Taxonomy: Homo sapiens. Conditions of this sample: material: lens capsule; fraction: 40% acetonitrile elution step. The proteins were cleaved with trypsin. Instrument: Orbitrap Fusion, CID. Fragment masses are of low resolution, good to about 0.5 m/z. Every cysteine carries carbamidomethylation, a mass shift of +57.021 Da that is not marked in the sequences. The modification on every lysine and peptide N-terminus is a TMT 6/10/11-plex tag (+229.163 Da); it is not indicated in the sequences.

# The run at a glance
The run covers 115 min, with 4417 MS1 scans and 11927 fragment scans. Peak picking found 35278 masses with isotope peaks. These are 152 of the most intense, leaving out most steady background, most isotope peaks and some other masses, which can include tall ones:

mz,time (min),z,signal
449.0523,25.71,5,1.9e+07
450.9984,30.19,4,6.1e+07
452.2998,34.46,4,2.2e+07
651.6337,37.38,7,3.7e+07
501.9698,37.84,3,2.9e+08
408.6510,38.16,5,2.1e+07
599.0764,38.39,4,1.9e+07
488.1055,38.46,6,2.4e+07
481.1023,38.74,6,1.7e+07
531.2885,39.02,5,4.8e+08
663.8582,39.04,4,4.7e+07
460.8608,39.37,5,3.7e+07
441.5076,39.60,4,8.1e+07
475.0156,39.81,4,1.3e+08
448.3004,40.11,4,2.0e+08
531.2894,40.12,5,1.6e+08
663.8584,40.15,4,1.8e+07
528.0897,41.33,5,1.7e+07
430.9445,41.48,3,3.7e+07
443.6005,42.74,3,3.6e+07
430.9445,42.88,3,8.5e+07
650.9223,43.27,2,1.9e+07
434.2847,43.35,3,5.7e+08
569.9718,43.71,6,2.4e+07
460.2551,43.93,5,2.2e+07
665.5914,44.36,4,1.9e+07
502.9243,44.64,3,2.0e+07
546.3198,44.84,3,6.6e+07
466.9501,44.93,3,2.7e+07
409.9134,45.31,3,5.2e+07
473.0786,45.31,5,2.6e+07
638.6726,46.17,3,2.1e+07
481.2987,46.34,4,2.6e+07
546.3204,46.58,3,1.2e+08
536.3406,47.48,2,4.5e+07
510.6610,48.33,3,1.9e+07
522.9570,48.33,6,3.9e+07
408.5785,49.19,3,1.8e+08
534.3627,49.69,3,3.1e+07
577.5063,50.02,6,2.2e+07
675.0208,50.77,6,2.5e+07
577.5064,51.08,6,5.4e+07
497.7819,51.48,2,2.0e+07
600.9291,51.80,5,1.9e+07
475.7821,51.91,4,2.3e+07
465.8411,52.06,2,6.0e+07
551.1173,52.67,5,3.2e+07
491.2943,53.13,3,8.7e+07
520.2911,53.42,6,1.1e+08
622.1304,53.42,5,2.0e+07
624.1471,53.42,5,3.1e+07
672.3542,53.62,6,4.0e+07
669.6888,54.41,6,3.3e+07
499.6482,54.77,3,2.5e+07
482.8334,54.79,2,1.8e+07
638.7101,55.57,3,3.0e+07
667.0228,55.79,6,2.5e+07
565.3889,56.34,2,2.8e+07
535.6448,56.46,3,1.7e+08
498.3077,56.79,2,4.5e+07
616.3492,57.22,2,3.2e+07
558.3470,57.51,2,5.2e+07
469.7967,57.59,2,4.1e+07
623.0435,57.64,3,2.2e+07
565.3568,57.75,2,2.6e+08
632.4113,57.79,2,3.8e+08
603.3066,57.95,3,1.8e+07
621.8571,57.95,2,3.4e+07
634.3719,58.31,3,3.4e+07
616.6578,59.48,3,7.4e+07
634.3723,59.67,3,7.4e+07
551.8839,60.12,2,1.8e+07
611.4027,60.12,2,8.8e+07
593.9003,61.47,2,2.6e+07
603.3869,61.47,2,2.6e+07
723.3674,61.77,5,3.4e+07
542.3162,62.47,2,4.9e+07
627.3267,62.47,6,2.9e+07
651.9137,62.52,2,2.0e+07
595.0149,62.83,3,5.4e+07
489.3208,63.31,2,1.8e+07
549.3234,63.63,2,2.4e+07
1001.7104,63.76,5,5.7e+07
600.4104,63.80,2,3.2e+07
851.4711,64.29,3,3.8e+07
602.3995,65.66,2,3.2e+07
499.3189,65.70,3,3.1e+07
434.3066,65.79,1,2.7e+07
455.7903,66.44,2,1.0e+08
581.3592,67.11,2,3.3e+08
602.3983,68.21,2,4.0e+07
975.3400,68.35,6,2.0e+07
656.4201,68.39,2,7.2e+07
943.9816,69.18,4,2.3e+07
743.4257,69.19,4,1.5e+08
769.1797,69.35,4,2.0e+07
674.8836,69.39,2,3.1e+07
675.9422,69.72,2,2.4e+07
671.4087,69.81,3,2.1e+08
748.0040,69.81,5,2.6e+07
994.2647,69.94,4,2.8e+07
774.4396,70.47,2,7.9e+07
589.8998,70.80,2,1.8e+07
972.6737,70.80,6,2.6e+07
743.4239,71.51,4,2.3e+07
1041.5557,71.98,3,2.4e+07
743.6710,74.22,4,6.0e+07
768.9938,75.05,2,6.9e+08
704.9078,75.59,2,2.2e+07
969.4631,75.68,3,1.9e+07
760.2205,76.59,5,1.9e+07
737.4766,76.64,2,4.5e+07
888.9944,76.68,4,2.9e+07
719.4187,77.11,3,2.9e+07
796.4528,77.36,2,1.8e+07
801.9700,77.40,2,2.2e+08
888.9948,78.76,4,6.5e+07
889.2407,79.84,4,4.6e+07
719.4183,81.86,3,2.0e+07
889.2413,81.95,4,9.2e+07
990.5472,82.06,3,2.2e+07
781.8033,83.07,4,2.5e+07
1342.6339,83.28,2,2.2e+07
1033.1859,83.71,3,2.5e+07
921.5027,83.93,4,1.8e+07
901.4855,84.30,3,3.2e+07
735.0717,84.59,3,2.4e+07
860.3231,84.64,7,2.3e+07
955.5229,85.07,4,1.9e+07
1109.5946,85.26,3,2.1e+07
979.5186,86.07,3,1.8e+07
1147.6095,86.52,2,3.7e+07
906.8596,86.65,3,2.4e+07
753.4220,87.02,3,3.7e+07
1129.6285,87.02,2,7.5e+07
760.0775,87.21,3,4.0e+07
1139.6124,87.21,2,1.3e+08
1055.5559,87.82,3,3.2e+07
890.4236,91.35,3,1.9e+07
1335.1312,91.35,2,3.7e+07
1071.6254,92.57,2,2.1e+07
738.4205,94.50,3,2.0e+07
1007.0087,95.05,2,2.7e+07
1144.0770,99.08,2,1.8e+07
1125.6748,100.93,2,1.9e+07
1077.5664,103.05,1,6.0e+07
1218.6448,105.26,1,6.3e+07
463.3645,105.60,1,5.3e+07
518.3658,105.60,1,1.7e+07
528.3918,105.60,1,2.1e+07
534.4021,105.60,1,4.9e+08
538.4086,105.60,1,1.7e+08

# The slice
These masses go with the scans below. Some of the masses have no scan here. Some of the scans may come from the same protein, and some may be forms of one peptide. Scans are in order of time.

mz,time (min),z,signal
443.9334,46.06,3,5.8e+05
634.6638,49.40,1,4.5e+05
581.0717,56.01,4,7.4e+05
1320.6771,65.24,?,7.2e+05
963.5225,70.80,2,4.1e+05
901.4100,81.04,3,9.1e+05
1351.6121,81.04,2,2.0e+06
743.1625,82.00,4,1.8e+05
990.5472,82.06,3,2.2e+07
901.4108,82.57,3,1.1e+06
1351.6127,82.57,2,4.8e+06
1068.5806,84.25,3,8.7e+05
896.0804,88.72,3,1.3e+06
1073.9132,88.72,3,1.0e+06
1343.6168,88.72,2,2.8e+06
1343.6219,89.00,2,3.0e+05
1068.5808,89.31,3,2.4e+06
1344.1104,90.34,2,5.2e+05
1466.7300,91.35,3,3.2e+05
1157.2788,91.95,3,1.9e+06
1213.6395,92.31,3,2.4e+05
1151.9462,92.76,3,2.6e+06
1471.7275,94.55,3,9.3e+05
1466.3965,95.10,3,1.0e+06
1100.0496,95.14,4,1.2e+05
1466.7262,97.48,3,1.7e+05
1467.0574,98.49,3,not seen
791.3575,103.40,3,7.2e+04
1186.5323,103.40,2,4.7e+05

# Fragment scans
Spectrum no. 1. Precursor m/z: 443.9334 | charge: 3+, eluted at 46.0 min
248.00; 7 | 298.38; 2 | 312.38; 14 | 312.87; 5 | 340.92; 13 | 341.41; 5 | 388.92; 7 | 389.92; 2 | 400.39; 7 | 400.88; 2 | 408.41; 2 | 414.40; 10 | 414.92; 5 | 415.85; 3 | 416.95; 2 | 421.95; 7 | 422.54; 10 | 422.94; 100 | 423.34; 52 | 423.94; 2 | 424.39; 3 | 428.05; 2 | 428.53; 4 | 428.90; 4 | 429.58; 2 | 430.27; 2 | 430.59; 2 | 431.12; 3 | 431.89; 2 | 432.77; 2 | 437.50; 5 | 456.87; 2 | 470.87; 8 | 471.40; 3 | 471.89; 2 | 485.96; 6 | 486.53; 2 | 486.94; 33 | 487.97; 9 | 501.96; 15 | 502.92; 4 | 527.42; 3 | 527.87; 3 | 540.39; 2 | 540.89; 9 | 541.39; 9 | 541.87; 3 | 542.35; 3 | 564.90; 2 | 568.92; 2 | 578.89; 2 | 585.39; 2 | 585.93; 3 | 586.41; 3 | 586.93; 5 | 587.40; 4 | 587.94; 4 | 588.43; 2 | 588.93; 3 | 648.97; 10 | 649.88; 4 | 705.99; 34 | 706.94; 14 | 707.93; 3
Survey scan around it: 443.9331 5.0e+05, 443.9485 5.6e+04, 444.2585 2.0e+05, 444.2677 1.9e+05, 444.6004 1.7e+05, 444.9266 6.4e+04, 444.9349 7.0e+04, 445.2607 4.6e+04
Candidates, best first:
1. SVAHGFLITR (confidence 95%)
What each peak is:
312.38 b4++
340.92 b5++
388.92 y3
389.92 y3 M+1
414.40 b6++
422.54 y7++
486.94 b3
487.97 b3 M+1
501.96 y4
502.92 y4 M+1
648.97 y5
649.88 y5 M+1
705.99 y6
706.94 y6 M+1

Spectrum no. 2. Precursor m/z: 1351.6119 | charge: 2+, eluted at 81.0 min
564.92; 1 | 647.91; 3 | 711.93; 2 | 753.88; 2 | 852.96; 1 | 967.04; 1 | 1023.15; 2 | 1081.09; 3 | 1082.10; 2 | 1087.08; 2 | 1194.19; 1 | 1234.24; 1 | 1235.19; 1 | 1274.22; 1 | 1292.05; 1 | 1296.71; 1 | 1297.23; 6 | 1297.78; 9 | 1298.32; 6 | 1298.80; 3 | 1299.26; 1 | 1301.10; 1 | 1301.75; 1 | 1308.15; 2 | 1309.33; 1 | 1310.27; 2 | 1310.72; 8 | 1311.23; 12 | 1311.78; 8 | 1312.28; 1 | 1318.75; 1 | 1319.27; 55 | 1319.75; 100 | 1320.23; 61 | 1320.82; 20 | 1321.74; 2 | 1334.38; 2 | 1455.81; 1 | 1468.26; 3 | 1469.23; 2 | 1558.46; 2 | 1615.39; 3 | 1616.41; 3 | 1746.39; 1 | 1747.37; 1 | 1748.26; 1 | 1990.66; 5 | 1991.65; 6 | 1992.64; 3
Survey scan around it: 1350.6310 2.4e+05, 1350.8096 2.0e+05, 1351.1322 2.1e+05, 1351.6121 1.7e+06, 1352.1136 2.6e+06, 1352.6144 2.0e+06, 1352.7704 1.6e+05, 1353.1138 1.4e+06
Candidates, best first:
1. FSTM[Oxidation]PFMFCNINNVCNFASR (confidence 85%)
What each peak is:
753.88 y6
1081.09 y9
1082.10 y9 M+1
1468.26 y12
1469.23 y12 M+1
1615.39 y13
1616.41 y13 M+1
1990.66 y16
1991.65 y16 M+1

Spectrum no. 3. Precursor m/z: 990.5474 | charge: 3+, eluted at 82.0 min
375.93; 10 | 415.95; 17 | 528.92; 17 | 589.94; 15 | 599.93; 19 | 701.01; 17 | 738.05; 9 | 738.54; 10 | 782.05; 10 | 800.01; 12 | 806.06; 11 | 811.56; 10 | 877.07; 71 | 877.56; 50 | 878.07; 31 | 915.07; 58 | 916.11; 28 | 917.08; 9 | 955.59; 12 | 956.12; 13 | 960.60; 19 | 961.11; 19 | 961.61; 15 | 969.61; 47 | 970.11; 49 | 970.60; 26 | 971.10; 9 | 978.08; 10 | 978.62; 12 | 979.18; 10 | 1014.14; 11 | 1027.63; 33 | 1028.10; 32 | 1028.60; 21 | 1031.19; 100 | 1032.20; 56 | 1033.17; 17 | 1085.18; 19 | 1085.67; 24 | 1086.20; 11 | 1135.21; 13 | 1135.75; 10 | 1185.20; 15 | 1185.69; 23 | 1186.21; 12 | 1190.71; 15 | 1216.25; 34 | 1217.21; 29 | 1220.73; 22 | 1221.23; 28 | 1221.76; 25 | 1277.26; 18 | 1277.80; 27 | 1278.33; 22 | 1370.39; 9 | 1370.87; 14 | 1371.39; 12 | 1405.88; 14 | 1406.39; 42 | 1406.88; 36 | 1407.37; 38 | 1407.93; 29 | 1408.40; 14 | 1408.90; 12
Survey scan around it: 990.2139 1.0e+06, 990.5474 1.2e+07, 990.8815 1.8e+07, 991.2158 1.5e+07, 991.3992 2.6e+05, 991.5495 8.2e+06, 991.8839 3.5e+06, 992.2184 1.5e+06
Candidates, best first:
1. WLATVDVSDMFSKPQSETLK (confidence 99%)
What each peak is:
375.93 y1
415.95 b1
528.92 b2
589.94 y3
599.93 b3
701.01 b4 or y4-H2O
738.54 b11-H2O++ or y9++
782.05 b12-H2O++ or b5-H2O
800.01 b5
806.06 y5
811.56 y10++
877.07 y11++
915.07 b6
916.11 b6 M+1
970.11 b13++
978.62 y13++
1027.63 y14++
1031.19 y7
1032.20 y7 M+1
1085.67 y15++
1135.21 y16++
1185.69 y17++
1190.71 b17++
1216.25 b9
1217.21 b9 M+1
1221.23 y18++
1277.80 y19++

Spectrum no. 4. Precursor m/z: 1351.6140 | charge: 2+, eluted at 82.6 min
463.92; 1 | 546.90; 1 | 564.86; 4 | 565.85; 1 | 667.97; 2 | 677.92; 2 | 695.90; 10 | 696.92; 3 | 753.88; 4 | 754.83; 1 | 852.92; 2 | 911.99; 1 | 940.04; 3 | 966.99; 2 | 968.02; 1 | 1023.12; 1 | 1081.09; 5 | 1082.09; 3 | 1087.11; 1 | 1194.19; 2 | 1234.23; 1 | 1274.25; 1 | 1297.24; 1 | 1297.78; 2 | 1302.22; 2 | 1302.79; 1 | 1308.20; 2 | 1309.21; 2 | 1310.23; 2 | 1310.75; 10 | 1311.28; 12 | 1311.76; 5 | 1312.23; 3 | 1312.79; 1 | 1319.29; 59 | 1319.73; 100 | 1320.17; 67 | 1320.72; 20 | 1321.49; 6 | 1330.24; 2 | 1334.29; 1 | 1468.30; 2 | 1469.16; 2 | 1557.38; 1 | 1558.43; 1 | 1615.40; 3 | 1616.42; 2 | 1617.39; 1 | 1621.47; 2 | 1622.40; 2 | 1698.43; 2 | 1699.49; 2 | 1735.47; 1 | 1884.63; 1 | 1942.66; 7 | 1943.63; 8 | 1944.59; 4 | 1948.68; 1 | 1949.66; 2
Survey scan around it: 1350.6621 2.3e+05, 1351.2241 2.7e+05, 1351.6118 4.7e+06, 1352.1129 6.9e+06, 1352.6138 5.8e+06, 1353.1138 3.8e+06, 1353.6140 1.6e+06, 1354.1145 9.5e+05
Same precursor as scan 2, but 2 min later. A modification may sit on another residue here, which would move the fragments between the two sites. Shared peaks include scan 2's y6, y9, y12 and y13.
Candidates, best first:
1. FSTMPFM[Oxidation]FCNINNVCNFASR (confidence 85%)
What each peak is:
564.86 b3
565.85 b3 M+1
695.90 b4
696.92 b4 M+1
753.88 y6
754.83 y6 M+1
940.04 b6
1081.09 y9
1082.09 y9 M+1
1308.20 y11
1309.21 y11 M+1
1468.30 y12
1469.16 y12 M+1
1615.40 y13
1616.42 y13 M+1

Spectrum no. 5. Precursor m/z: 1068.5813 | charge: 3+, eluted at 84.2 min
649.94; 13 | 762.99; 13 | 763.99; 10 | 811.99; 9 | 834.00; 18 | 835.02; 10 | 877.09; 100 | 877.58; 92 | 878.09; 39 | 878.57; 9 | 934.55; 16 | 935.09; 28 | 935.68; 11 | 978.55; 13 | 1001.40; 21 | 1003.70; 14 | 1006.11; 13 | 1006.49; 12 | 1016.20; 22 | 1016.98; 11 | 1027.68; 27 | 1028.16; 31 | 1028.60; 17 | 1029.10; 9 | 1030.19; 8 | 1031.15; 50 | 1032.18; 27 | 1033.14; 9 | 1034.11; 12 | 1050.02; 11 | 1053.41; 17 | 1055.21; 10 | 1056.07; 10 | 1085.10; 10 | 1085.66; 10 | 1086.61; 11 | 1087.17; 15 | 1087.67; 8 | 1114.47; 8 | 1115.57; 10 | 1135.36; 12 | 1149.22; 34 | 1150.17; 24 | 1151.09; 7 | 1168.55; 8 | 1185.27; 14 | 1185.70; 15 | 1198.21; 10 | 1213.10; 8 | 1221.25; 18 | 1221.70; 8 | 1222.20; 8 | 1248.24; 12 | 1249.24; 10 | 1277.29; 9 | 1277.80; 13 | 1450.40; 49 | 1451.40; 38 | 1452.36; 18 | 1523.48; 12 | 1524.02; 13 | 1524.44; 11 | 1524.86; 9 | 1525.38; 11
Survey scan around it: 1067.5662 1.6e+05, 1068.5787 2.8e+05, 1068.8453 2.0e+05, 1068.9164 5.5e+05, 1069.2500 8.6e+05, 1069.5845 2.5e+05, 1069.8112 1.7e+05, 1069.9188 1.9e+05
Relative to scan 3, the neutral mass is about 234.10 Da heavier. Shared peaks include scan 3's y7, y11++, y13++, y15++, y17++, y18++ and y19++. Moved by the same mass: scan 3's b1 to 649.94 (b3 here), b2 to 762.99 (b4 here), b3 to 834.00 (b5 here), b5 to 1034.11 (b7 here), b6 to 1149.22 (b8 here).
Candidates, best first:
1. SFWLATVDVSDMFSKPQSETLK (confidence 99%)
What each peak is:
649.94 b3
762.99 b4
834.00 b5
835.02 b5 M+1
877.09 y11++
935.09 b6
978.55 y13++
1016.20 b7-H2O
1028.16 y14++
1031.15 y7
1032.18 y7 M+1
1034.11 b7
1085.66 y15++
1086.61 b15++
1135.36 b16++ or y16++
1149.22 b8
1150.17 b8 M+1
1185.70 y17++
1221.25 y18++
1248.24 b9
1249.24 b9 M+1
1277.80 y19++
1450.40 b11
1451.40 b11 M+1

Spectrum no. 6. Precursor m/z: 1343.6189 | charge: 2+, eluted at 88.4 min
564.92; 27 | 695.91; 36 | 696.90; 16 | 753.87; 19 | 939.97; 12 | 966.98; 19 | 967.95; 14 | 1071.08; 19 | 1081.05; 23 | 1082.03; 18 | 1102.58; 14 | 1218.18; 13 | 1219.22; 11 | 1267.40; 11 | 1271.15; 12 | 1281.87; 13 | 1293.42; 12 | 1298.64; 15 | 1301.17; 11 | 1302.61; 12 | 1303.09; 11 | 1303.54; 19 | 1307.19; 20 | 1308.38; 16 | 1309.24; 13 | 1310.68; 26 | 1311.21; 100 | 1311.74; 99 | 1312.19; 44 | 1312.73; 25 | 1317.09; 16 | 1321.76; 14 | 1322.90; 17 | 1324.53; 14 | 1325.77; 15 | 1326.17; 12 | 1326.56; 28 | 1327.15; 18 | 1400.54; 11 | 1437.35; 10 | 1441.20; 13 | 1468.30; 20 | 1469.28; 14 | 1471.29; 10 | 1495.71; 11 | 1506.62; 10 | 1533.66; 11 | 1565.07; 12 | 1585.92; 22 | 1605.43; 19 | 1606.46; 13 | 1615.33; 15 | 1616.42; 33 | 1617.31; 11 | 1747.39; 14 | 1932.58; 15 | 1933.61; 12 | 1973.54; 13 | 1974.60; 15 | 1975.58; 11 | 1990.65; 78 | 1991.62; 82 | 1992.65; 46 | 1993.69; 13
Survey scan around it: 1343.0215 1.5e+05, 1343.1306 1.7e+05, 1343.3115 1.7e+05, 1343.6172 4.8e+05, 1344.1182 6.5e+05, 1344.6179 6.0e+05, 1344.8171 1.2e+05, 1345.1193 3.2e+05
Against scan 2, the neutral mass is about 15.99 Da lighter. Shared peaks include scan 2's y6, y9, y12, y13 and y16.
Candidates, best first:
1. FSTMPFMFCNINNVCNFASR (confidence 90%)
What each peak is:
564.92 b3
695.91 b4
696.90 b4 M+1
753.87 y6
966.98 y8
967.95 y8 M+1
1071.08 b7
1081.05 y9
1082.03 y9 M+1
1218.18 b8
1219.22 b8 M+1
1468.30 y12
1469.28 y12 M+1
1605.43 b11
1606.46 b11 M+1
1615.33 y13
1932.58 b14
1933.61 b14 M+1
1973.54 y16-NH3
1974.60 y16-NH3 M+1
1990.65 y16
1991.62 y16 M+1

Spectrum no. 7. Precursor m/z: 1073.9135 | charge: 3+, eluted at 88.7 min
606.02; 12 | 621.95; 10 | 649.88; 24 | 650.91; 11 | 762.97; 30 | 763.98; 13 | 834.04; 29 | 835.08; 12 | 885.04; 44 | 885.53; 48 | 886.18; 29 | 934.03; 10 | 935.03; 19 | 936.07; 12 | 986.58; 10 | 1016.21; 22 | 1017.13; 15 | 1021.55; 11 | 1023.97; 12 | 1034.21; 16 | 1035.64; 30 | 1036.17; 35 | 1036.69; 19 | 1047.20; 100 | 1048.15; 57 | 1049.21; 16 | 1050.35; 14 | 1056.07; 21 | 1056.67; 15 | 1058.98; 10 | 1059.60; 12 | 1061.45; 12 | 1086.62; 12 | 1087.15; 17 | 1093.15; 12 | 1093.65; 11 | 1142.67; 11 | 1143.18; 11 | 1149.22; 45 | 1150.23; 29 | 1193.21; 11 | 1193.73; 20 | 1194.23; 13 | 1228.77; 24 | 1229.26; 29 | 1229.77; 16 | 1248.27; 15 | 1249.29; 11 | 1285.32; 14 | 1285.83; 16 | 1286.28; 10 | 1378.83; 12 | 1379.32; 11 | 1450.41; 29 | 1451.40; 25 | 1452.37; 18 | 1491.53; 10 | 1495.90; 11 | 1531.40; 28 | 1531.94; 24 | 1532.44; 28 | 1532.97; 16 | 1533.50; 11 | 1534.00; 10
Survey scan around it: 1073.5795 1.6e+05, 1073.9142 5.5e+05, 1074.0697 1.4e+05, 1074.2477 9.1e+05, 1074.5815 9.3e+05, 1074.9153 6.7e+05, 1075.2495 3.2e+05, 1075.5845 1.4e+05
Compared with scan 5, this peptide measures about 16.00 Da heavier. Shared peaks include scan 5's b4, b5, b6, b7, b8, b9, b11 and b15++. Shifted by that mass, divided by the ion's charge: scan 5's y7 to 1047.20, y11++ to 885.53, y14++ to 1036.17, y17++ to 1193.73, y18++ to 1229.26.
Candidates, best first:
1. SFWLATVDVSDMFSKP[Oxidation]QSETLK (confidence 98%)
What each peak is:
621.95 a3
649.88 b3
650.91 b3 M+1
762.97 b4
763.98 b4 M+1
834.04 b5
835.08 b5 M+1
885.53 y11++
935.03 b6
936.07 b6 M+1
1016.21 b7-H2O
1017.13 b7-H2O M+1
1034.21 b7
1036.17 y14++
1047.20 y7
1048.15 y7 M+1
1086.62 b15++
1093.15 y15++
1142.67 y16++
1149.22 b8
1150.23 b8 M+1
1193.73 y17++
1229.26 y18++
1248.27 b9
1249.29 b9 M+1
1285.32 y19++
1378.83 y20++
1450.41 b11
1451.40 b11 M+1
1491.53 y9

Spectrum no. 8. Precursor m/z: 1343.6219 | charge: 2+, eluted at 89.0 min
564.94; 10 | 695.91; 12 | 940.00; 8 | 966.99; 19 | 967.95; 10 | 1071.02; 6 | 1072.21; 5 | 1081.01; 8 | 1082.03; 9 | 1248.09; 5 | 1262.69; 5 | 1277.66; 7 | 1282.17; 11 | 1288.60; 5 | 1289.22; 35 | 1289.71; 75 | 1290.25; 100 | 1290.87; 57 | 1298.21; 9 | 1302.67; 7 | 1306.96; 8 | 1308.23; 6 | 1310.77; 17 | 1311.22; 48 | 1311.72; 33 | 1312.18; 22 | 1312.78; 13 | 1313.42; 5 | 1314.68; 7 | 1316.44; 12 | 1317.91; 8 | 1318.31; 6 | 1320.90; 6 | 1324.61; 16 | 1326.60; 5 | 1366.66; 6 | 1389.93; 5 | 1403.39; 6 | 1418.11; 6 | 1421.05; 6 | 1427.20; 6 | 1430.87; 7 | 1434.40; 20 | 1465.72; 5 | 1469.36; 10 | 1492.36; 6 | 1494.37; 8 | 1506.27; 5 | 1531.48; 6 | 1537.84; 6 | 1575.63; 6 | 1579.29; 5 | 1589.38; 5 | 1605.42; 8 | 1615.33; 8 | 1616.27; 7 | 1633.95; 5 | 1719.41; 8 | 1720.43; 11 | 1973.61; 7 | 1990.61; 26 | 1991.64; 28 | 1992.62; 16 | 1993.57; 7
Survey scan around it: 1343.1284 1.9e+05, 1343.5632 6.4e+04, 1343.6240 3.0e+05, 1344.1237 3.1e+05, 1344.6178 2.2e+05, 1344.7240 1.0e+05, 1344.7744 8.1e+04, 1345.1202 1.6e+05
Same precursor as scan 6. The peaks in common include that scan's b3, b4, b7, b11, y8, y9, y13 and y16.
Candidates, best first:
1. FSTMPFMFCNINNVCNFASR (confidence 90%)
What each peak is:
564.94 b3
695.91 b4
940.00 b6
966.99 y8
967.95 y8 M+1
1071.02 b7
1072.21 b7 M+1
1081.01 y9
1290.25 y11-H2O
1308.23 y11
1492.36 b10
1605.42 b11
1615.33 y13
1616.27 y13 M+1
1719.41 b12
1973.61 y16-NH3
1990.61 y16
1991.64 y16 M+1

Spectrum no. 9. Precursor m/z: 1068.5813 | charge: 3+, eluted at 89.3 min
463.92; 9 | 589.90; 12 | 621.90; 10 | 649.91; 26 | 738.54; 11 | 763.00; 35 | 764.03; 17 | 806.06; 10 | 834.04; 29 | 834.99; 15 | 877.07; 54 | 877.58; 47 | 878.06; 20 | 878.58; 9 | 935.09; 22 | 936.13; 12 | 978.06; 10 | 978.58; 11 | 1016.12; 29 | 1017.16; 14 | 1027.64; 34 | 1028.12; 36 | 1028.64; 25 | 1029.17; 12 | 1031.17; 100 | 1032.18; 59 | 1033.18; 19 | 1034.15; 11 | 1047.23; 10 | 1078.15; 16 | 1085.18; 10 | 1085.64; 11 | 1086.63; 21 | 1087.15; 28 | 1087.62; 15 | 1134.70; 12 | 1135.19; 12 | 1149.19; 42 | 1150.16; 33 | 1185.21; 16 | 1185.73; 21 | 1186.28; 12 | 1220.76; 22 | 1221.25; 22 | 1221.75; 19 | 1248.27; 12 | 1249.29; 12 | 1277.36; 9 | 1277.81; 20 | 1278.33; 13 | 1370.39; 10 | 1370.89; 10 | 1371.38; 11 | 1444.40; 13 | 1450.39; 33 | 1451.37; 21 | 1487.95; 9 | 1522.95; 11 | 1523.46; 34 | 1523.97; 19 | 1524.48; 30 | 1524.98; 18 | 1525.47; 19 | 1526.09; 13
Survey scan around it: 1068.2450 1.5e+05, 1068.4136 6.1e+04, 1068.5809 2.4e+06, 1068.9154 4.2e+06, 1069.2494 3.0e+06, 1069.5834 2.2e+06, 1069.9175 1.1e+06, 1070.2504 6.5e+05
The same precursor as scan 5, but 5 min later. Shared peaks include scan 5's y7, y11++, y13++, y14++, y15++, y17++, y18++ and y19++.
Candidates, best first:
1. SFWLATVDVSDMFSKPQSETLK (confidence 99%)
What each peak is:
463.92 b2
621.90 a3
649.91 b3
763.00 b4
764.03 b4 M+1
806.06 y5
834.04 b5
834.99 b5 M+1
877.07 y11++
935.09 b6
936.13 b6 M+1
978.58 y13++
1016.12 b7-H2O
1017.16 b7-H2O M+1
1028.12 y14++
1031.17 y7
1032.18 y7 M+1
1085.64 y15++
1087.15 b15++
1134.70 y16++
1149.19 b8
1150.16 b8 M+1
1185.73 y17++
1221.25 y18++
1248.27 b9
1249.29 b9 M+1
1277.81 y19++
1370.89 y20++
1371.38 y8-NH3
1444.40 y21++
1450.39 b11
1451.37 b11 M+1

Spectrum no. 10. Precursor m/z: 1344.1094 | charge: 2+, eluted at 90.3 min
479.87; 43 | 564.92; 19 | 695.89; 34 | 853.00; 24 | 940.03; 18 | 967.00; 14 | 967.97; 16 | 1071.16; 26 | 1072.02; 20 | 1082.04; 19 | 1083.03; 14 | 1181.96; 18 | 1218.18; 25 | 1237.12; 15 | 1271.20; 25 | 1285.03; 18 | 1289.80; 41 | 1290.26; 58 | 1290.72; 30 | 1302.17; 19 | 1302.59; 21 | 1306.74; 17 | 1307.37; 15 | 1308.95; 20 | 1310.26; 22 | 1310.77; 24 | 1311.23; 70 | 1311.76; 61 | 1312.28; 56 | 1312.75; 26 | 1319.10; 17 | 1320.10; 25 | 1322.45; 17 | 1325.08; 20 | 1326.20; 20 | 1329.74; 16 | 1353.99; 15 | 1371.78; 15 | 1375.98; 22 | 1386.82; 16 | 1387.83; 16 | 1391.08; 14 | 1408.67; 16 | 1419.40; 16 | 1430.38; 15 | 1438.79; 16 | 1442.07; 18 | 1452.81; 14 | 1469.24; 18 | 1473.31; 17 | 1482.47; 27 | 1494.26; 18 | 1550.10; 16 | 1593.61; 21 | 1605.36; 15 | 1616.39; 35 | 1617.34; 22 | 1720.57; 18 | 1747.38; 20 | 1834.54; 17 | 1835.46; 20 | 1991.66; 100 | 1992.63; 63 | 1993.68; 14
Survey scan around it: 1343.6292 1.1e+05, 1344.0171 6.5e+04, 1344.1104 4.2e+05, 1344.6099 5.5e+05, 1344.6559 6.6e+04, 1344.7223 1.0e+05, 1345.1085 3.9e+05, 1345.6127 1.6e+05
Candidates, best first:
1. FSTMPFMFCNIN[Deamidated]NVCNFASR (confidence 25%)
2. FSTMPFMFCNINN[Deamidated]VCNFASR (confidence 15%)
3. FSTMPFMFCNINNVCN[Deamidated]FASR (confidence 10%)
What each peak is (top candidate):
479.87 y4
564.92 b3
695.89 b4
853.00 y7
940.03 b6
967.00 y8
1071.16 b7
1072.02 b7 M+1
1082.04 y9
1083.03 y9 M+1
1218.18 b8
1469.24 y12
1605.36 b11
1616.39 y13
1617.34 y13 M+1
1720.57 b12
1747.38 y14
1834.54 b13
1835.46 b13 M+1
1991.66 y16
1992.63 y16 M+1

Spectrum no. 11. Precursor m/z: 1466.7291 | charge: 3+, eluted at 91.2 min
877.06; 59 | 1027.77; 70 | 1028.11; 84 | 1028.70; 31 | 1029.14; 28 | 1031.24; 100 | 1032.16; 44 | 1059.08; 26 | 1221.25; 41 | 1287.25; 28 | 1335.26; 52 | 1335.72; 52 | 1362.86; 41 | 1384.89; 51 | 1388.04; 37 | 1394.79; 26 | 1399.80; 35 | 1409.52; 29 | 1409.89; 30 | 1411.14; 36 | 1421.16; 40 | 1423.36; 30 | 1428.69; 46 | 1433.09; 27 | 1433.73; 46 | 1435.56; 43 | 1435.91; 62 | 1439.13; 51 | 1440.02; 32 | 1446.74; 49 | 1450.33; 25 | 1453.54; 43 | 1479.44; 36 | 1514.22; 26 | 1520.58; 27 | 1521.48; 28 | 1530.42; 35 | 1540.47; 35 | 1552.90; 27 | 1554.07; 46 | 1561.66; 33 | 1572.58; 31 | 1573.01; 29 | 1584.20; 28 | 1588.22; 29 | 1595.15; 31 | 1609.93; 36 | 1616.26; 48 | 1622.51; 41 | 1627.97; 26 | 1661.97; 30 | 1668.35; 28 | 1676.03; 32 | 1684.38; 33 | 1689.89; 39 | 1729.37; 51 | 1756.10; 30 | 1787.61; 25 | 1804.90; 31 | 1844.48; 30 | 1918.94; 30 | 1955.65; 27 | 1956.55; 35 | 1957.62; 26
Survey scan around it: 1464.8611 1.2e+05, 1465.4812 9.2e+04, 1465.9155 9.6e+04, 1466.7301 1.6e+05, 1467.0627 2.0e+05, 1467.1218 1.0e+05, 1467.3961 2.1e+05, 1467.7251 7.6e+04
Candidates, best first:
1. GTCNYYANSYSFWLATVDVSDMFSKPQSETLK as its M+1 isotope (confidence 25%)
2. GTCNYYAN[Deamidated]SYSFWLATVDVSDMFSKPQSETLK (confidence 25%)
3. GTCN[Deamidated]YYANSYSFWLATVDVSDMFSKPQSETLK (confidence 10%)
What each peak is (top candidate):
1221.25 y18++
1388.04 b22++

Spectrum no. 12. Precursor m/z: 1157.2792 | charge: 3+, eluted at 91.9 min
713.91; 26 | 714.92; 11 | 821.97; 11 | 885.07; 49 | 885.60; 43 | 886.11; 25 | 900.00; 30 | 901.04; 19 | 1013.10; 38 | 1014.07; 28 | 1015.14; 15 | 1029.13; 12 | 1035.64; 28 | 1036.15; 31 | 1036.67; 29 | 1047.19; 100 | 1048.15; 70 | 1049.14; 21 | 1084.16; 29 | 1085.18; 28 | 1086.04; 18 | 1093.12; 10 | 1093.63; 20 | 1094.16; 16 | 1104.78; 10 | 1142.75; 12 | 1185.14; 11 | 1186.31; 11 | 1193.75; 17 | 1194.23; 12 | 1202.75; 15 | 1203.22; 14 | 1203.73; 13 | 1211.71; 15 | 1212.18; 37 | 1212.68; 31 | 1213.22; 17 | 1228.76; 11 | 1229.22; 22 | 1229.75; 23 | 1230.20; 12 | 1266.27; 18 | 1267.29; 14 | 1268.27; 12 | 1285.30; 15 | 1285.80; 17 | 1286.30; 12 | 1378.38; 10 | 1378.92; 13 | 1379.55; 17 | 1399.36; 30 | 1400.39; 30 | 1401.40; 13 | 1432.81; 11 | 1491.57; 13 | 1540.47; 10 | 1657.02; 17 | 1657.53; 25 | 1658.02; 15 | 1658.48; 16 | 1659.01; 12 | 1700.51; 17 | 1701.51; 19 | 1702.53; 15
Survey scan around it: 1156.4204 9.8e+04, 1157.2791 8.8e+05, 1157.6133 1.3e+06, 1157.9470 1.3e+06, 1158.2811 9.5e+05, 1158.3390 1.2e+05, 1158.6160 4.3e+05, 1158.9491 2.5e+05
Relative to scan 7, the neutral mass is about 250.10 Da heavier. Shared peaks include that scan's y11++, y14++, y15++, y16++, y17++, y18++, y19++ and y20++. Shifted by that mass: that scan's b3 to 900.00 (b5 here), b4 to 1013.10 (b6 here), b5 to 1084.16 (b7 here), b6 to 1185.14 (b8 here), b8 to 1399.36 (b10 here).
Candidates, best first:
1. SYSFWLATVDVSDMFSKP[Oxidation]QSETLK (confidence 60%)
What each peak is:
713.91 b4
714.92 b4 M+1
885.07 y11++
900.00 b5
901.04 b5 M+1
1013.10 b6
1014.07 b6 M+1
1029.13 y7-H2O
1036.15 y14++
1047.19 y7
1048.15 y7 M+1
1084.16 b7
1093.63 y15++
1142.75 y16++
1185.14 b8
1193.75 y17++
1212.18 b17++
1229.22 y18++
1266.27 b9-H2O
1267.29 b9-H2O M+1
1285.80 y19++
1378.92 y20++
1399.36 b10
1400.39 b10 M+1
1491.57 y9
1700.51 b13
1701.51 b13 M+1

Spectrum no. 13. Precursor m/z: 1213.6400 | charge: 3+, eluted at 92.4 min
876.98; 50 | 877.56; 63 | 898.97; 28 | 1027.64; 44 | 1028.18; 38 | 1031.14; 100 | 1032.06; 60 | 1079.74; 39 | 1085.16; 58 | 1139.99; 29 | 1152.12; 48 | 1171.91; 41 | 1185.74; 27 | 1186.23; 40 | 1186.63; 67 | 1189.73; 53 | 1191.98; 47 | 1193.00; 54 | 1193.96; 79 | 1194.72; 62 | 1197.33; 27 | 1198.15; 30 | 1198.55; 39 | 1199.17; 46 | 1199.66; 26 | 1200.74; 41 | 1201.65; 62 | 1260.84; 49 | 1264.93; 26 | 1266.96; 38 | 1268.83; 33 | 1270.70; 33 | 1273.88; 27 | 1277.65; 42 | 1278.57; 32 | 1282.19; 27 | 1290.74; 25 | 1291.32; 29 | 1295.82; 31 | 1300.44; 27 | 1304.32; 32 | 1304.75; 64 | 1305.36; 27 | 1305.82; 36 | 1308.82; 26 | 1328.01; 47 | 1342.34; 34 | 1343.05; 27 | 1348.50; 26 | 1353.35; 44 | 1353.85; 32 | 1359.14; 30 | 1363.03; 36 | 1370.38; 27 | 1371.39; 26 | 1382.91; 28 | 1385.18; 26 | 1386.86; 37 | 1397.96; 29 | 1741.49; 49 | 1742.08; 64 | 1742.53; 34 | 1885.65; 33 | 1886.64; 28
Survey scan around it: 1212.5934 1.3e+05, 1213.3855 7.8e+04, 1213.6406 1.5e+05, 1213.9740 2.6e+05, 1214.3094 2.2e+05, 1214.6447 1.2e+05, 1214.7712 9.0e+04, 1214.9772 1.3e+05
Against scan 5, this peptide measures about 435.18 Da heavier. Recurring here: scan 5's y7, y17++ and y19++. Shifted by that mass: that scan's b4 to 1198.15 (b8 here), b11 to 1885.65 (b15 here).
Candidates, best first:
1. ANSYSFWLATVDVSDMFSKPQSETLK (confidence 75%)
What each peak is:
898.97 b6
1027.64 y14++
1031.14 y7
1032.06 y7 M+1
1085.16 b7 or y15++
1185.74 y17++
1198.15 b8
1277.65 y19++
1304.75 b19++
1353.35 b20++ or b10-NH3
1370.38 b10 or y20++
1885.65 b15
1886.64 b15 M+1

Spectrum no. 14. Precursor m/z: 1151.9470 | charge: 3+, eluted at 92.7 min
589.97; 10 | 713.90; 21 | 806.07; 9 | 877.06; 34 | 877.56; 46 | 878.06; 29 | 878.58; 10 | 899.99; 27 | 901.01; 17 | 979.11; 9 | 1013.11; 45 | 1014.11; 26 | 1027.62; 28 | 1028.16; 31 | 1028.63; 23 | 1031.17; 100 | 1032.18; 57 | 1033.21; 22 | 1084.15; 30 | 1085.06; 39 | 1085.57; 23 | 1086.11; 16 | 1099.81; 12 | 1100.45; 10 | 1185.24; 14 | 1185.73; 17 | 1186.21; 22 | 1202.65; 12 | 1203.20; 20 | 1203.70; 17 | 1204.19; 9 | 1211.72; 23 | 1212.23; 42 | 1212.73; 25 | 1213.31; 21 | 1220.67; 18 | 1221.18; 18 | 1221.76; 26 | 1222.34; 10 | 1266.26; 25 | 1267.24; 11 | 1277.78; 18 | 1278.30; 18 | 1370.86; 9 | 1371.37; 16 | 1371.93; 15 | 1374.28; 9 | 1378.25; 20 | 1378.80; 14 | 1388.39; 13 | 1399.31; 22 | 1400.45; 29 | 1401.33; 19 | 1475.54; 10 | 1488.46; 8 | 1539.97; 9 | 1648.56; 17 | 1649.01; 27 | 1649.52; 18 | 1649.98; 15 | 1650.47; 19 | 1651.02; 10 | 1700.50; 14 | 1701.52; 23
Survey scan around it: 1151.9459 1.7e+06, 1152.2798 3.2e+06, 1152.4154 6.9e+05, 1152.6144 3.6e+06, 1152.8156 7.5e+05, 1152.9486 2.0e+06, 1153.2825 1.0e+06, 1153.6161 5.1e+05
Compared with scan 5, this peptide measures about 250.10 Da heavier. Recurring here: that scan's y7, y11++, y14++, y15++, y17++ and y19++. Shifted by that mass: that scan's b3 to 899.99 (b5 here), b4 to 1013.11 (b6 here), b5 to 1084.15 (b7 here), b8 to 1399.31 (b10 here), b11 to 1700.50 (b13 here).
Candidates, best first:
1. SYSFWLATVDVSDMFSKPQSETLK (confidence 99%)
What each peak is:
589.97 y3
713.90 b4
806.07 y5
877.56 y11++
899.99 b5
901.01 b5 M+1
1013.11 b6
1014.11 b6 M+1
1028.16 y14++
1031.17 y7
1032.18 y7 M+1
1084.15 b7
1085.57 y15++
1185.73 y17++
1212.23 b17++
1220.67 y18++
1266.26 b9-H2O
1267.24 b9-H2O M+1
1277.78 y19++
1370.86 y20++
1371.37 a10 or y8-NH3
1388.39 y8
1399.31 b10
1475.54 y9
1539.97 b23++
1700.50 b13

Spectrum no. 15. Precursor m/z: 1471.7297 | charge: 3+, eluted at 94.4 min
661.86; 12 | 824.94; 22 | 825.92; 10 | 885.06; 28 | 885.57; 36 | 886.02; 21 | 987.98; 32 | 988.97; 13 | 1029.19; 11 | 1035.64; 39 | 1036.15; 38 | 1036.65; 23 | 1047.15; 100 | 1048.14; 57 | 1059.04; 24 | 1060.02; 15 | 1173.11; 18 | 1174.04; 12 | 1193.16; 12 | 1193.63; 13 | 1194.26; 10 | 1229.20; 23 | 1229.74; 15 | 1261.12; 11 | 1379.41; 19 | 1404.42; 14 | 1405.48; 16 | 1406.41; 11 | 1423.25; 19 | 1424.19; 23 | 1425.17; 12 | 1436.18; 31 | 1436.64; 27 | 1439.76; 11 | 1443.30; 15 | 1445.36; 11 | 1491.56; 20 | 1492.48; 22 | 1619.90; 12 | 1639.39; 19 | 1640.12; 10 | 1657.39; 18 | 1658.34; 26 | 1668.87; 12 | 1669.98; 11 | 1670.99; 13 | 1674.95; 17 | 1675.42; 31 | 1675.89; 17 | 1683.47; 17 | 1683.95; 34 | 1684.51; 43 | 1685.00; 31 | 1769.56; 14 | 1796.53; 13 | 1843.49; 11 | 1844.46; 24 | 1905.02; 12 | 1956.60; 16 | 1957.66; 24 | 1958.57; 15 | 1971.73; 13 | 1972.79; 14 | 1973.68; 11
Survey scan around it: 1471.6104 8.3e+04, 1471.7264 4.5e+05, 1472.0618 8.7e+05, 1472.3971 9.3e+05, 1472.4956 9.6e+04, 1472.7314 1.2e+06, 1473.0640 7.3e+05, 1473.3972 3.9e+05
Relative to scan 7, this peptide measures about 1193.45 Da heavier. Shared peaks include that scan's y7, y9, y11++, y17++ and y18++. Shifted by that mass: scan 7's b3 to 1843.49 (b13 here), b4 to 1956.60 (b14 here).
Candidates, best first:
1. GTCNYYANSYSFWLATVDVSDMFSKP[Oxidation]QSETLK (confidence 60%)
2. GTCNYYANSYSFWLATVDVSDM[Oxidation]FSKPQSETLK (confidence 40%)
What each peak is (top candidate):
661.86 b4
824.94 b5
825.92 b5 M+1
885.57 y11++
987.98 b6
988.97 b6 M+1
1029.19 y7-H2O
1035.64 y14++
1047.15 y7
1048.14 y7 M+1
1059.04 b7
1060.02 b7 M+1
1173.11 b8
1174.04 b8 M+1
1193.63 y17++
1229.20 y18++
1404.42 y8
1423.25 b10
1491.56 y9
1639.39 b12-H2O
1657.39 b12
1683.95 b25++
1769.56 y11
1843.49 b13
1956.60 b14
1971.73 y13
1972.79 y13 M+1

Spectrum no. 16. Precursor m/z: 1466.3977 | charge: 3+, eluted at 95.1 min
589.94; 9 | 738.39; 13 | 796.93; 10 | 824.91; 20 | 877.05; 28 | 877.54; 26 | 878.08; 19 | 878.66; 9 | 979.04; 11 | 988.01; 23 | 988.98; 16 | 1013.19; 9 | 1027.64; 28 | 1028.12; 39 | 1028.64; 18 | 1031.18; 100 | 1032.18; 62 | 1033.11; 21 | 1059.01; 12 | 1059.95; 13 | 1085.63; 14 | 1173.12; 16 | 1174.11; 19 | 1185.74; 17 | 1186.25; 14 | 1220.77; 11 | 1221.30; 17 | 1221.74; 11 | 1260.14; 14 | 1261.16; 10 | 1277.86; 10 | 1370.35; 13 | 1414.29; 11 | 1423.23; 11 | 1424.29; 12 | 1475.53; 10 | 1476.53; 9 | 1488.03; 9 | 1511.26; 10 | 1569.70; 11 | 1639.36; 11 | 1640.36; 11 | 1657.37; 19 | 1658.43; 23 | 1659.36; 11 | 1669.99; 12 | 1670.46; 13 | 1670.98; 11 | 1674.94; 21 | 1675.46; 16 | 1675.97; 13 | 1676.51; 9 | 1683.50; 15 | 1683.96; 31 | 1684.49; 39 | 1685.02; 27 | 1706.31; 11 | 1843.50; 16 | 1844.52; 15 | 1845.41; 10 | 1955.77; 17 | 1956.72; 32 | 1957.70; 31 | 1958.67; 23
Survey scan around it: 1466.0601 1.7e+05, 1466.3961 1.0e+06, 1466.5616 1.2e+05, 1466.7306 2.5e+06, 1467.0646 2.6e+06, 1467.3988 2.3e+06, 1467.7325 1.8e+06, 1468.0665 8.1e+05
Compared with scan 14, the neutral mass is about 943.35 Da heavier. Recurring here: scan 14's y3, y7, y9, y14++ and y18++. Moved by the same mass, divided by the ion's charge: scan 14's b4 to 1657.37 (b12 here), b5 to 1843.50 (b13 here), b6 to 1956.72 (b14 here), b17++ to 1683.96 (b25++ here).
Candidates, best first:
1. GTCNYYANSYSFWLATVDVSDMFSKPQSETLK (confidence 99%)
What each peak is:
589.94 y3
738.39 y9++
824.91 b5
988.01 b6
988.98 b6 M+1
1013.19 y7-H2O
1028.12 y14++
1031.18 y7
1032.18 y7 M+1
1059.01 b7
1173.12 b8
1220.77 y18++
1260.14 b9
1261.16 b9 M+1
1277.86 y19++ or y29-H2O+++
1370.35 y20++
1423.23 b10
1475.53 y9
1476.53 y9 M+1
1488.03 y22++
1639.36 b12-H2O
1640.36 b12-H2O M+1
1657.37 b12
1658.43 b12 M+1
1669.99 y25++
1683.96 b25++
1843.50 b13
1844.52 b13 M+1
1955.77 y13
1956.72 b14
1957.70 b14 M+1

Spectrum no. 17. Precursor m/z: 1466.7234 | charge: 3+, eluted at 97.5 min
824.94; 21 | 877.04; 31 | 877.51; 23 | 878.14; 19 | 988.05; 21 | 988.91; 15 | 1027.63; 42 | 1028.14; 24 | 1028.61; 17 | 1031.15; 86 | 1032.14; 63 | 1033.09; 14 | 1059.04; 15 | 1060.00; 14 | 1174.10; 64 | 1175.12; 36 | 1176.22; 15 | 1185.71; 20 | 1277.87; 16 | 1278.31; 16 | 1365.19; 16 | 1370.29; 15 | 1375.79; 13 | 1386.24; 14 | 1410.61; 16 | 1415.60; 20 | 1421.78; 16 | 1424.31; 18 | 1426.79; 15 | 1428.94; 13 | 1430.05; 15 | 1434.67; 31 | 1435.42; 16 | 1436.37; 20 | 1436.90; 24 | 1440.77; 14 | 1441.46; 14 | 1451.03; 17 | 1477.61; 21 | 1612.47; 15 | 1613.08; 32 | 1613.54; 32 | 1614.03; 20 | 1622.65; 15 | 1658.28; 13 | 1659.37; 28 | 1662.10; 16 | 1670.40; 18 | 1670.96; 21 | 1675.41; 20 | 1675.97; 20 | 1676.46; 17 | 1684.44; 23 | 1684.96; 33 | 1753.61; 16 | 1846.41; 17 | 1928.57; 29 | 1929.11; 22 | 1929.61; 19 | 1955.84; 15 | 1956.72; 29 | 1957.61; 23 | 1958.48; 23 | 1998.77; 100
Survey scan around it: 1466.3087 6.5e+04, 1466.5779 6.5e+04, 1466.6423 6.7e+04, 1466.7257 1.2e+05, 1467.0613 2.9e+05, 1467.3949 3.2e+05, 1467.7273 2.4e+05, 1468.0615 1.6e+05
Compared with scan 16, this peptide measures about 0.98 Da heavier. The peaks in common include that scan's b5, b6, b7, b25++, y7, y13, y14++ and y25++.
Candidates, best first:
1. GTCNYYAN[Deamidated]SYSFWLATVDVSDMFSKPQSETLK (confidence 70%)
What each peak is:
824.94 b5
877.04 y11++
988.05 b6
988.91 b6 M+1
1027.63 y14++
1031.15 y7
1032.14 y7 M+1
1059.04 b7
1174.10 b8
1175.12 b8 M+1
1185.71 y17++ or y27-H2O+++
1424.31 b10
1613.08 y24++
1622.65 y10
1658.28 b12
1670.40 y25++
1684.44 b25++
1753.61 y11
1955.84 y13

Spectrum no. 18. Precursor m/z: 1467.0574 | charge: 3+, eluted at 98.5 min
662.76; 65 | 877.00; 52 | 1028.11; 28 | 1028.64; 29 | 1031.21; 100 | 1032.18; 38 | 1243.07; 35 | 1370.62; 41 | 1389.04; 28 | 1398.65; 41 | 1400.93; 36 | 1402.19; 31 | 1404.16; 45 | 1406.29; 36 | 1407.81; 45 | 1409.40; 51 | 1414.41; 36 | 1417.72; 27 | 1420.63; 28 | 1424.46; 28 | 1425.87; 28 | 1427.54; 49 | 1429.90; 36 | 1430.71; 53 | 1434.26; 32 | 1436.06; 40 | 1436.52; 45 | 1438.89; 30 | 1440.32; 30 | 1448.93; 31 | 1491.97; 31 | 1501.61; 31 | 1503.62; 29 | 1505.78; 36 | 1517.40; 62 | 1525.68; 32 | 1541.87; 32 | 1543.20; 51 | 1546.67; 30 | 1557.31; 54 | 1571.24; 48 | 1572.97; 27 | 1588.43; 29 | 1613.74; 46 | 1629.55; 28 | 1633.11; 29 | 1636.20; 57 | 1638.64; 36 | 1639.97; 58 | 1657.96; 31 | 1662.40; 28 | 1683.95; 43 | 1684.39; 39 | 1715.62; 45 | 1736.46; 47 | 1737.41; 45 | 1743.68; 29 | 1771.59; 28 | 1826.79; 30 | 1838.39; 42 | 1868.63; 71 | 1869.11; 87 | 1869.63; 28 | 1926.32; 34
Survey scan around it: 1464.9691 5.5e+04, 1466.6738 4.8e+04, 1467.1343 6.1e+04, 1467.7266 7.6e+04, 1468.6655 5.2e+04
Candidates, best first:
1. GTCNYYAN[Deamidated]SYSFWLATVDVSDMFSKPQSETLK as its M+1 isotope (confidence 25%)
2. GTCN[Deamidated]YYANSYSFWLATVDVSDMFSKPQSETLK as its M+1 isotope (confidence 15%)
What each peak is (top candidate):
1028.11 y14++
1370.62 y20++
1389.04 b22++ or y8
1424.46 b10
1505.78 b24++
1684.39 b25++
1868.63 y28++ or y12
1926.32 y29++

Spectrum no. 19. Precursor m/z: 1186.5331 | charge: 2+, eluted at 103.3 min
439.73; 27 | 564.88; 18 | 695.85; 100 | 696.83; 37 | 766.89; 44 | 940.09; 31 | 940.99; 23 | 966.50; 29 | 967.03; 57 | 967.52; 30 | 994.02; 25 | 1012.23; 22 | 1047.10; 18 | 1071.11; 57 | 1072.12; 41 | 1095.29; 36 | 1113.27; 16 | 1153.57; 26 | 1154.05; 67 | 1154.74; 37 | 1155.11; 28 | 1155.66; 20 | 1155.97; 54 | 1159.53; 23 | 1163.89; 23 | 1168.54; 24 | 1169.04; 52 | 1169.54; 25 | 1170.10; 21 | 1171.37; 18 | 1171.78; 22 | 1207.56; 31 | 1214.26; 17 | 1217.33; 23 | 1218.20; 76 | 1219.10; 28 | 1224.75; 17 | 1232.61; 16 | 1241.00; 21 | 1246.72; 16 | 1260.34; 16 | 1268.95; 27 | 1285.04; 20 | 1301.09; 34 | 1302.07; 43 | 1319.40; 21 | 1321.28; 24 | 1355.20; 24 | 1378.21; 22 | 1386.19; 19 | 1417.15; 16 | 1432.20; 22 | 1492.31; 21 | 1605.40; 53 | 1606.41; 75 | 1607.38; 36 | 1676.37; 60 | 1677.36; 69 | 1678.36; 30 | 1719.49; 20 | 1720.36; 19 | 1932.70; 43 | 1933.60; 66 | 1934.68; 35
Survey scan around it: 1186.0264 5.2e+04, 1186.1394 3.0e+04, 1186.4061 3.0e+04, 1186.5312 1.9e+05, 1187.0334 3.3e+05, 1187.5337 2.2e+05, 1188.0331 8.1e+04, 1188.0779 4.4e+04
Relative to scan 6, this peptide measures about 314.17 Da lighter. Shared peaks include that scan's b3, b7, b8, b11 and b14. Shifted by that mass: that scan's y6 to 439.73 (y3 here), y9 to 766.89 (y6 here), y12 to 1154.05 (y9 here), y13 to 1301.09 (y10 here), y16 to 1676.37 (y13 here).
Candidates, best first:
1. FSTMPFMFCNINNVCNF (confidence 99%)
What each peak is:
439.73 y3
564.88 b3
766.89 y6
940.09 b6
940.99 b6 M+1
994.02 y8
1071.11 b7
1072.12 b7 M+1
1154.05 y9
1218.20 b8
1219.10 b8 M+1
1301.09 y10
1378.21 b9
1432.20 y11
1492.31 b10
1605.40 b11
1676.37 y13
1677.36 y13 M+1
1719.49 b12
1720.36 b12 M+1
1932.70 b14

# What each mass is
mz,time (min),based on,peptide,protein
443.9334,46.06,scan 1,SVAHGFLITR,COL4A5
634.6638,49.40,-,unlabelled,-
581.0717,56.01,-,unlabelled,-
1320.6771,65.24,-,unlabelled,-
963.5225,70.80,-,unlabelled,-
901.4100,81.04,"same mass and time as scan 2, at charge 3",FSTM[Oxidation]PFMFCNINNVCNFASR,COL4A5
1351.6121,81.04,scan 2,FSTM[Oxidation]PFMFCNINNVCNFASR,COL4A5
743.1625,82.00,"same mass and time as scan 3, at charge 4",WLATVDVSDMFSKPQSETLK,COL4A5
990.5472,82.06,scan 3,WLATVDVSDMFSKPQSETLK,COL4A5
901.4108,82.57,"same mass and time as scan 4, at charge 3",FSTMPFM[Oxidation]FCNINNVCNFASR,COL4A5
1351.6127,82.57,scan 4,FSTMPFM[Oxidation]FCNINNVCNFASR,COL4A5
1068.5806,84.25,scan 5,SFWLATVDVSDMFSKPQSETLK,COL4A5
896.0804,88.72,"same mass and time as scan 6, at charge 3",FSTMPFMFCNINNVCNFASR,COL4A5
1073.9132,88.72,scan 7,SFWLATVDVSDMFSKP[Oxidation]QSETLK,COL4A5
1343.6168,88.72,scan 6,FSTMPFMFCNINNVCNFASR,COL4A5
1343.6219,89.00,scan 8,FSTMPFMFCNINNVCNFASR,COL4A5
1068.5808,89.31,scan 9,SFWLATVDVSDMFSKPQSETLK,COL4A5
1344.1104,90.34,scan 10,FSTMPFMFCNIN[Deamidated]NVCNFASR (only a guess),"COL4A5, if the peptide is right"
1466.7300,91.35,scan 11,GTCNYYANSYSFWLATVDVSDMFSKPQSETLK as its M+1 isotope (only a guess),"COL4A5, if the peptide is right"
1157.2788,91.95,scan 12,SYSFWLATVDVSDMFSKP[Oxidation]QSETLK (uncertain),"COL4A5, if the peptide is right"
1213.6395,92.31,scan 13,ANSYSFWLATVDVSDMFSKPQSETLK (uncertain),"COL4A5, if the peptide is right"
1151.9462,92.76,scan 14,SYSFWLATVDVSDMFSKPQSETLK,COL4A5
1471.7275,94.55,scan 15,GTCNYYANSYSFWLATVDVSDMFSKP[Oxidation]QSETLK (site uncertain),COL4A5
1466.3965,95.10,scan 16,GTCNYYANSYSFWLATVDVSDMFSKPQSETLK,COL4A5
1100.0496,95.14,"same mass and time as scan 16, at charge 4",GTCNYYANSYSFWLATVDVSDMFSKPQSETLK,COL4A5
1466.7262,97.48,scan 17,GTCNYYAN[Deamidated]SYSFWLATVDVSDMFSKPQSETLK (uncertain),"COL4A5, if the peptide is right"
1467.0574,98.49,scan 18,GTCNYYAN[Deamidated]SYSFWLATVDVSDMFSKPQSETLK as its M+1 isotope (only a guess),"COL4A5, if the peptide is right"
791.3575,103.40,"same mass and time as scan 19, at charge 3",FSTMPFMFCNINNVCNF,COL4A5
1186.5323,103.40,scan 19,FSTMPFMFCNINNVCNF,COL4A5

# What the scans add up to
- Scans 1, 2, 3, 4, 5, 6, 7, 8, 9, 14, 15, 16 and 19: 7 peptides of Collagen alpha-5(IV) chain (COL4A5, P29400). These scans cover residues 1457-1466, 1513-1532 and 1636-1667 of its 1685 residues. Scans 10, 11, 12, 13, 17 and 18 may belong here too.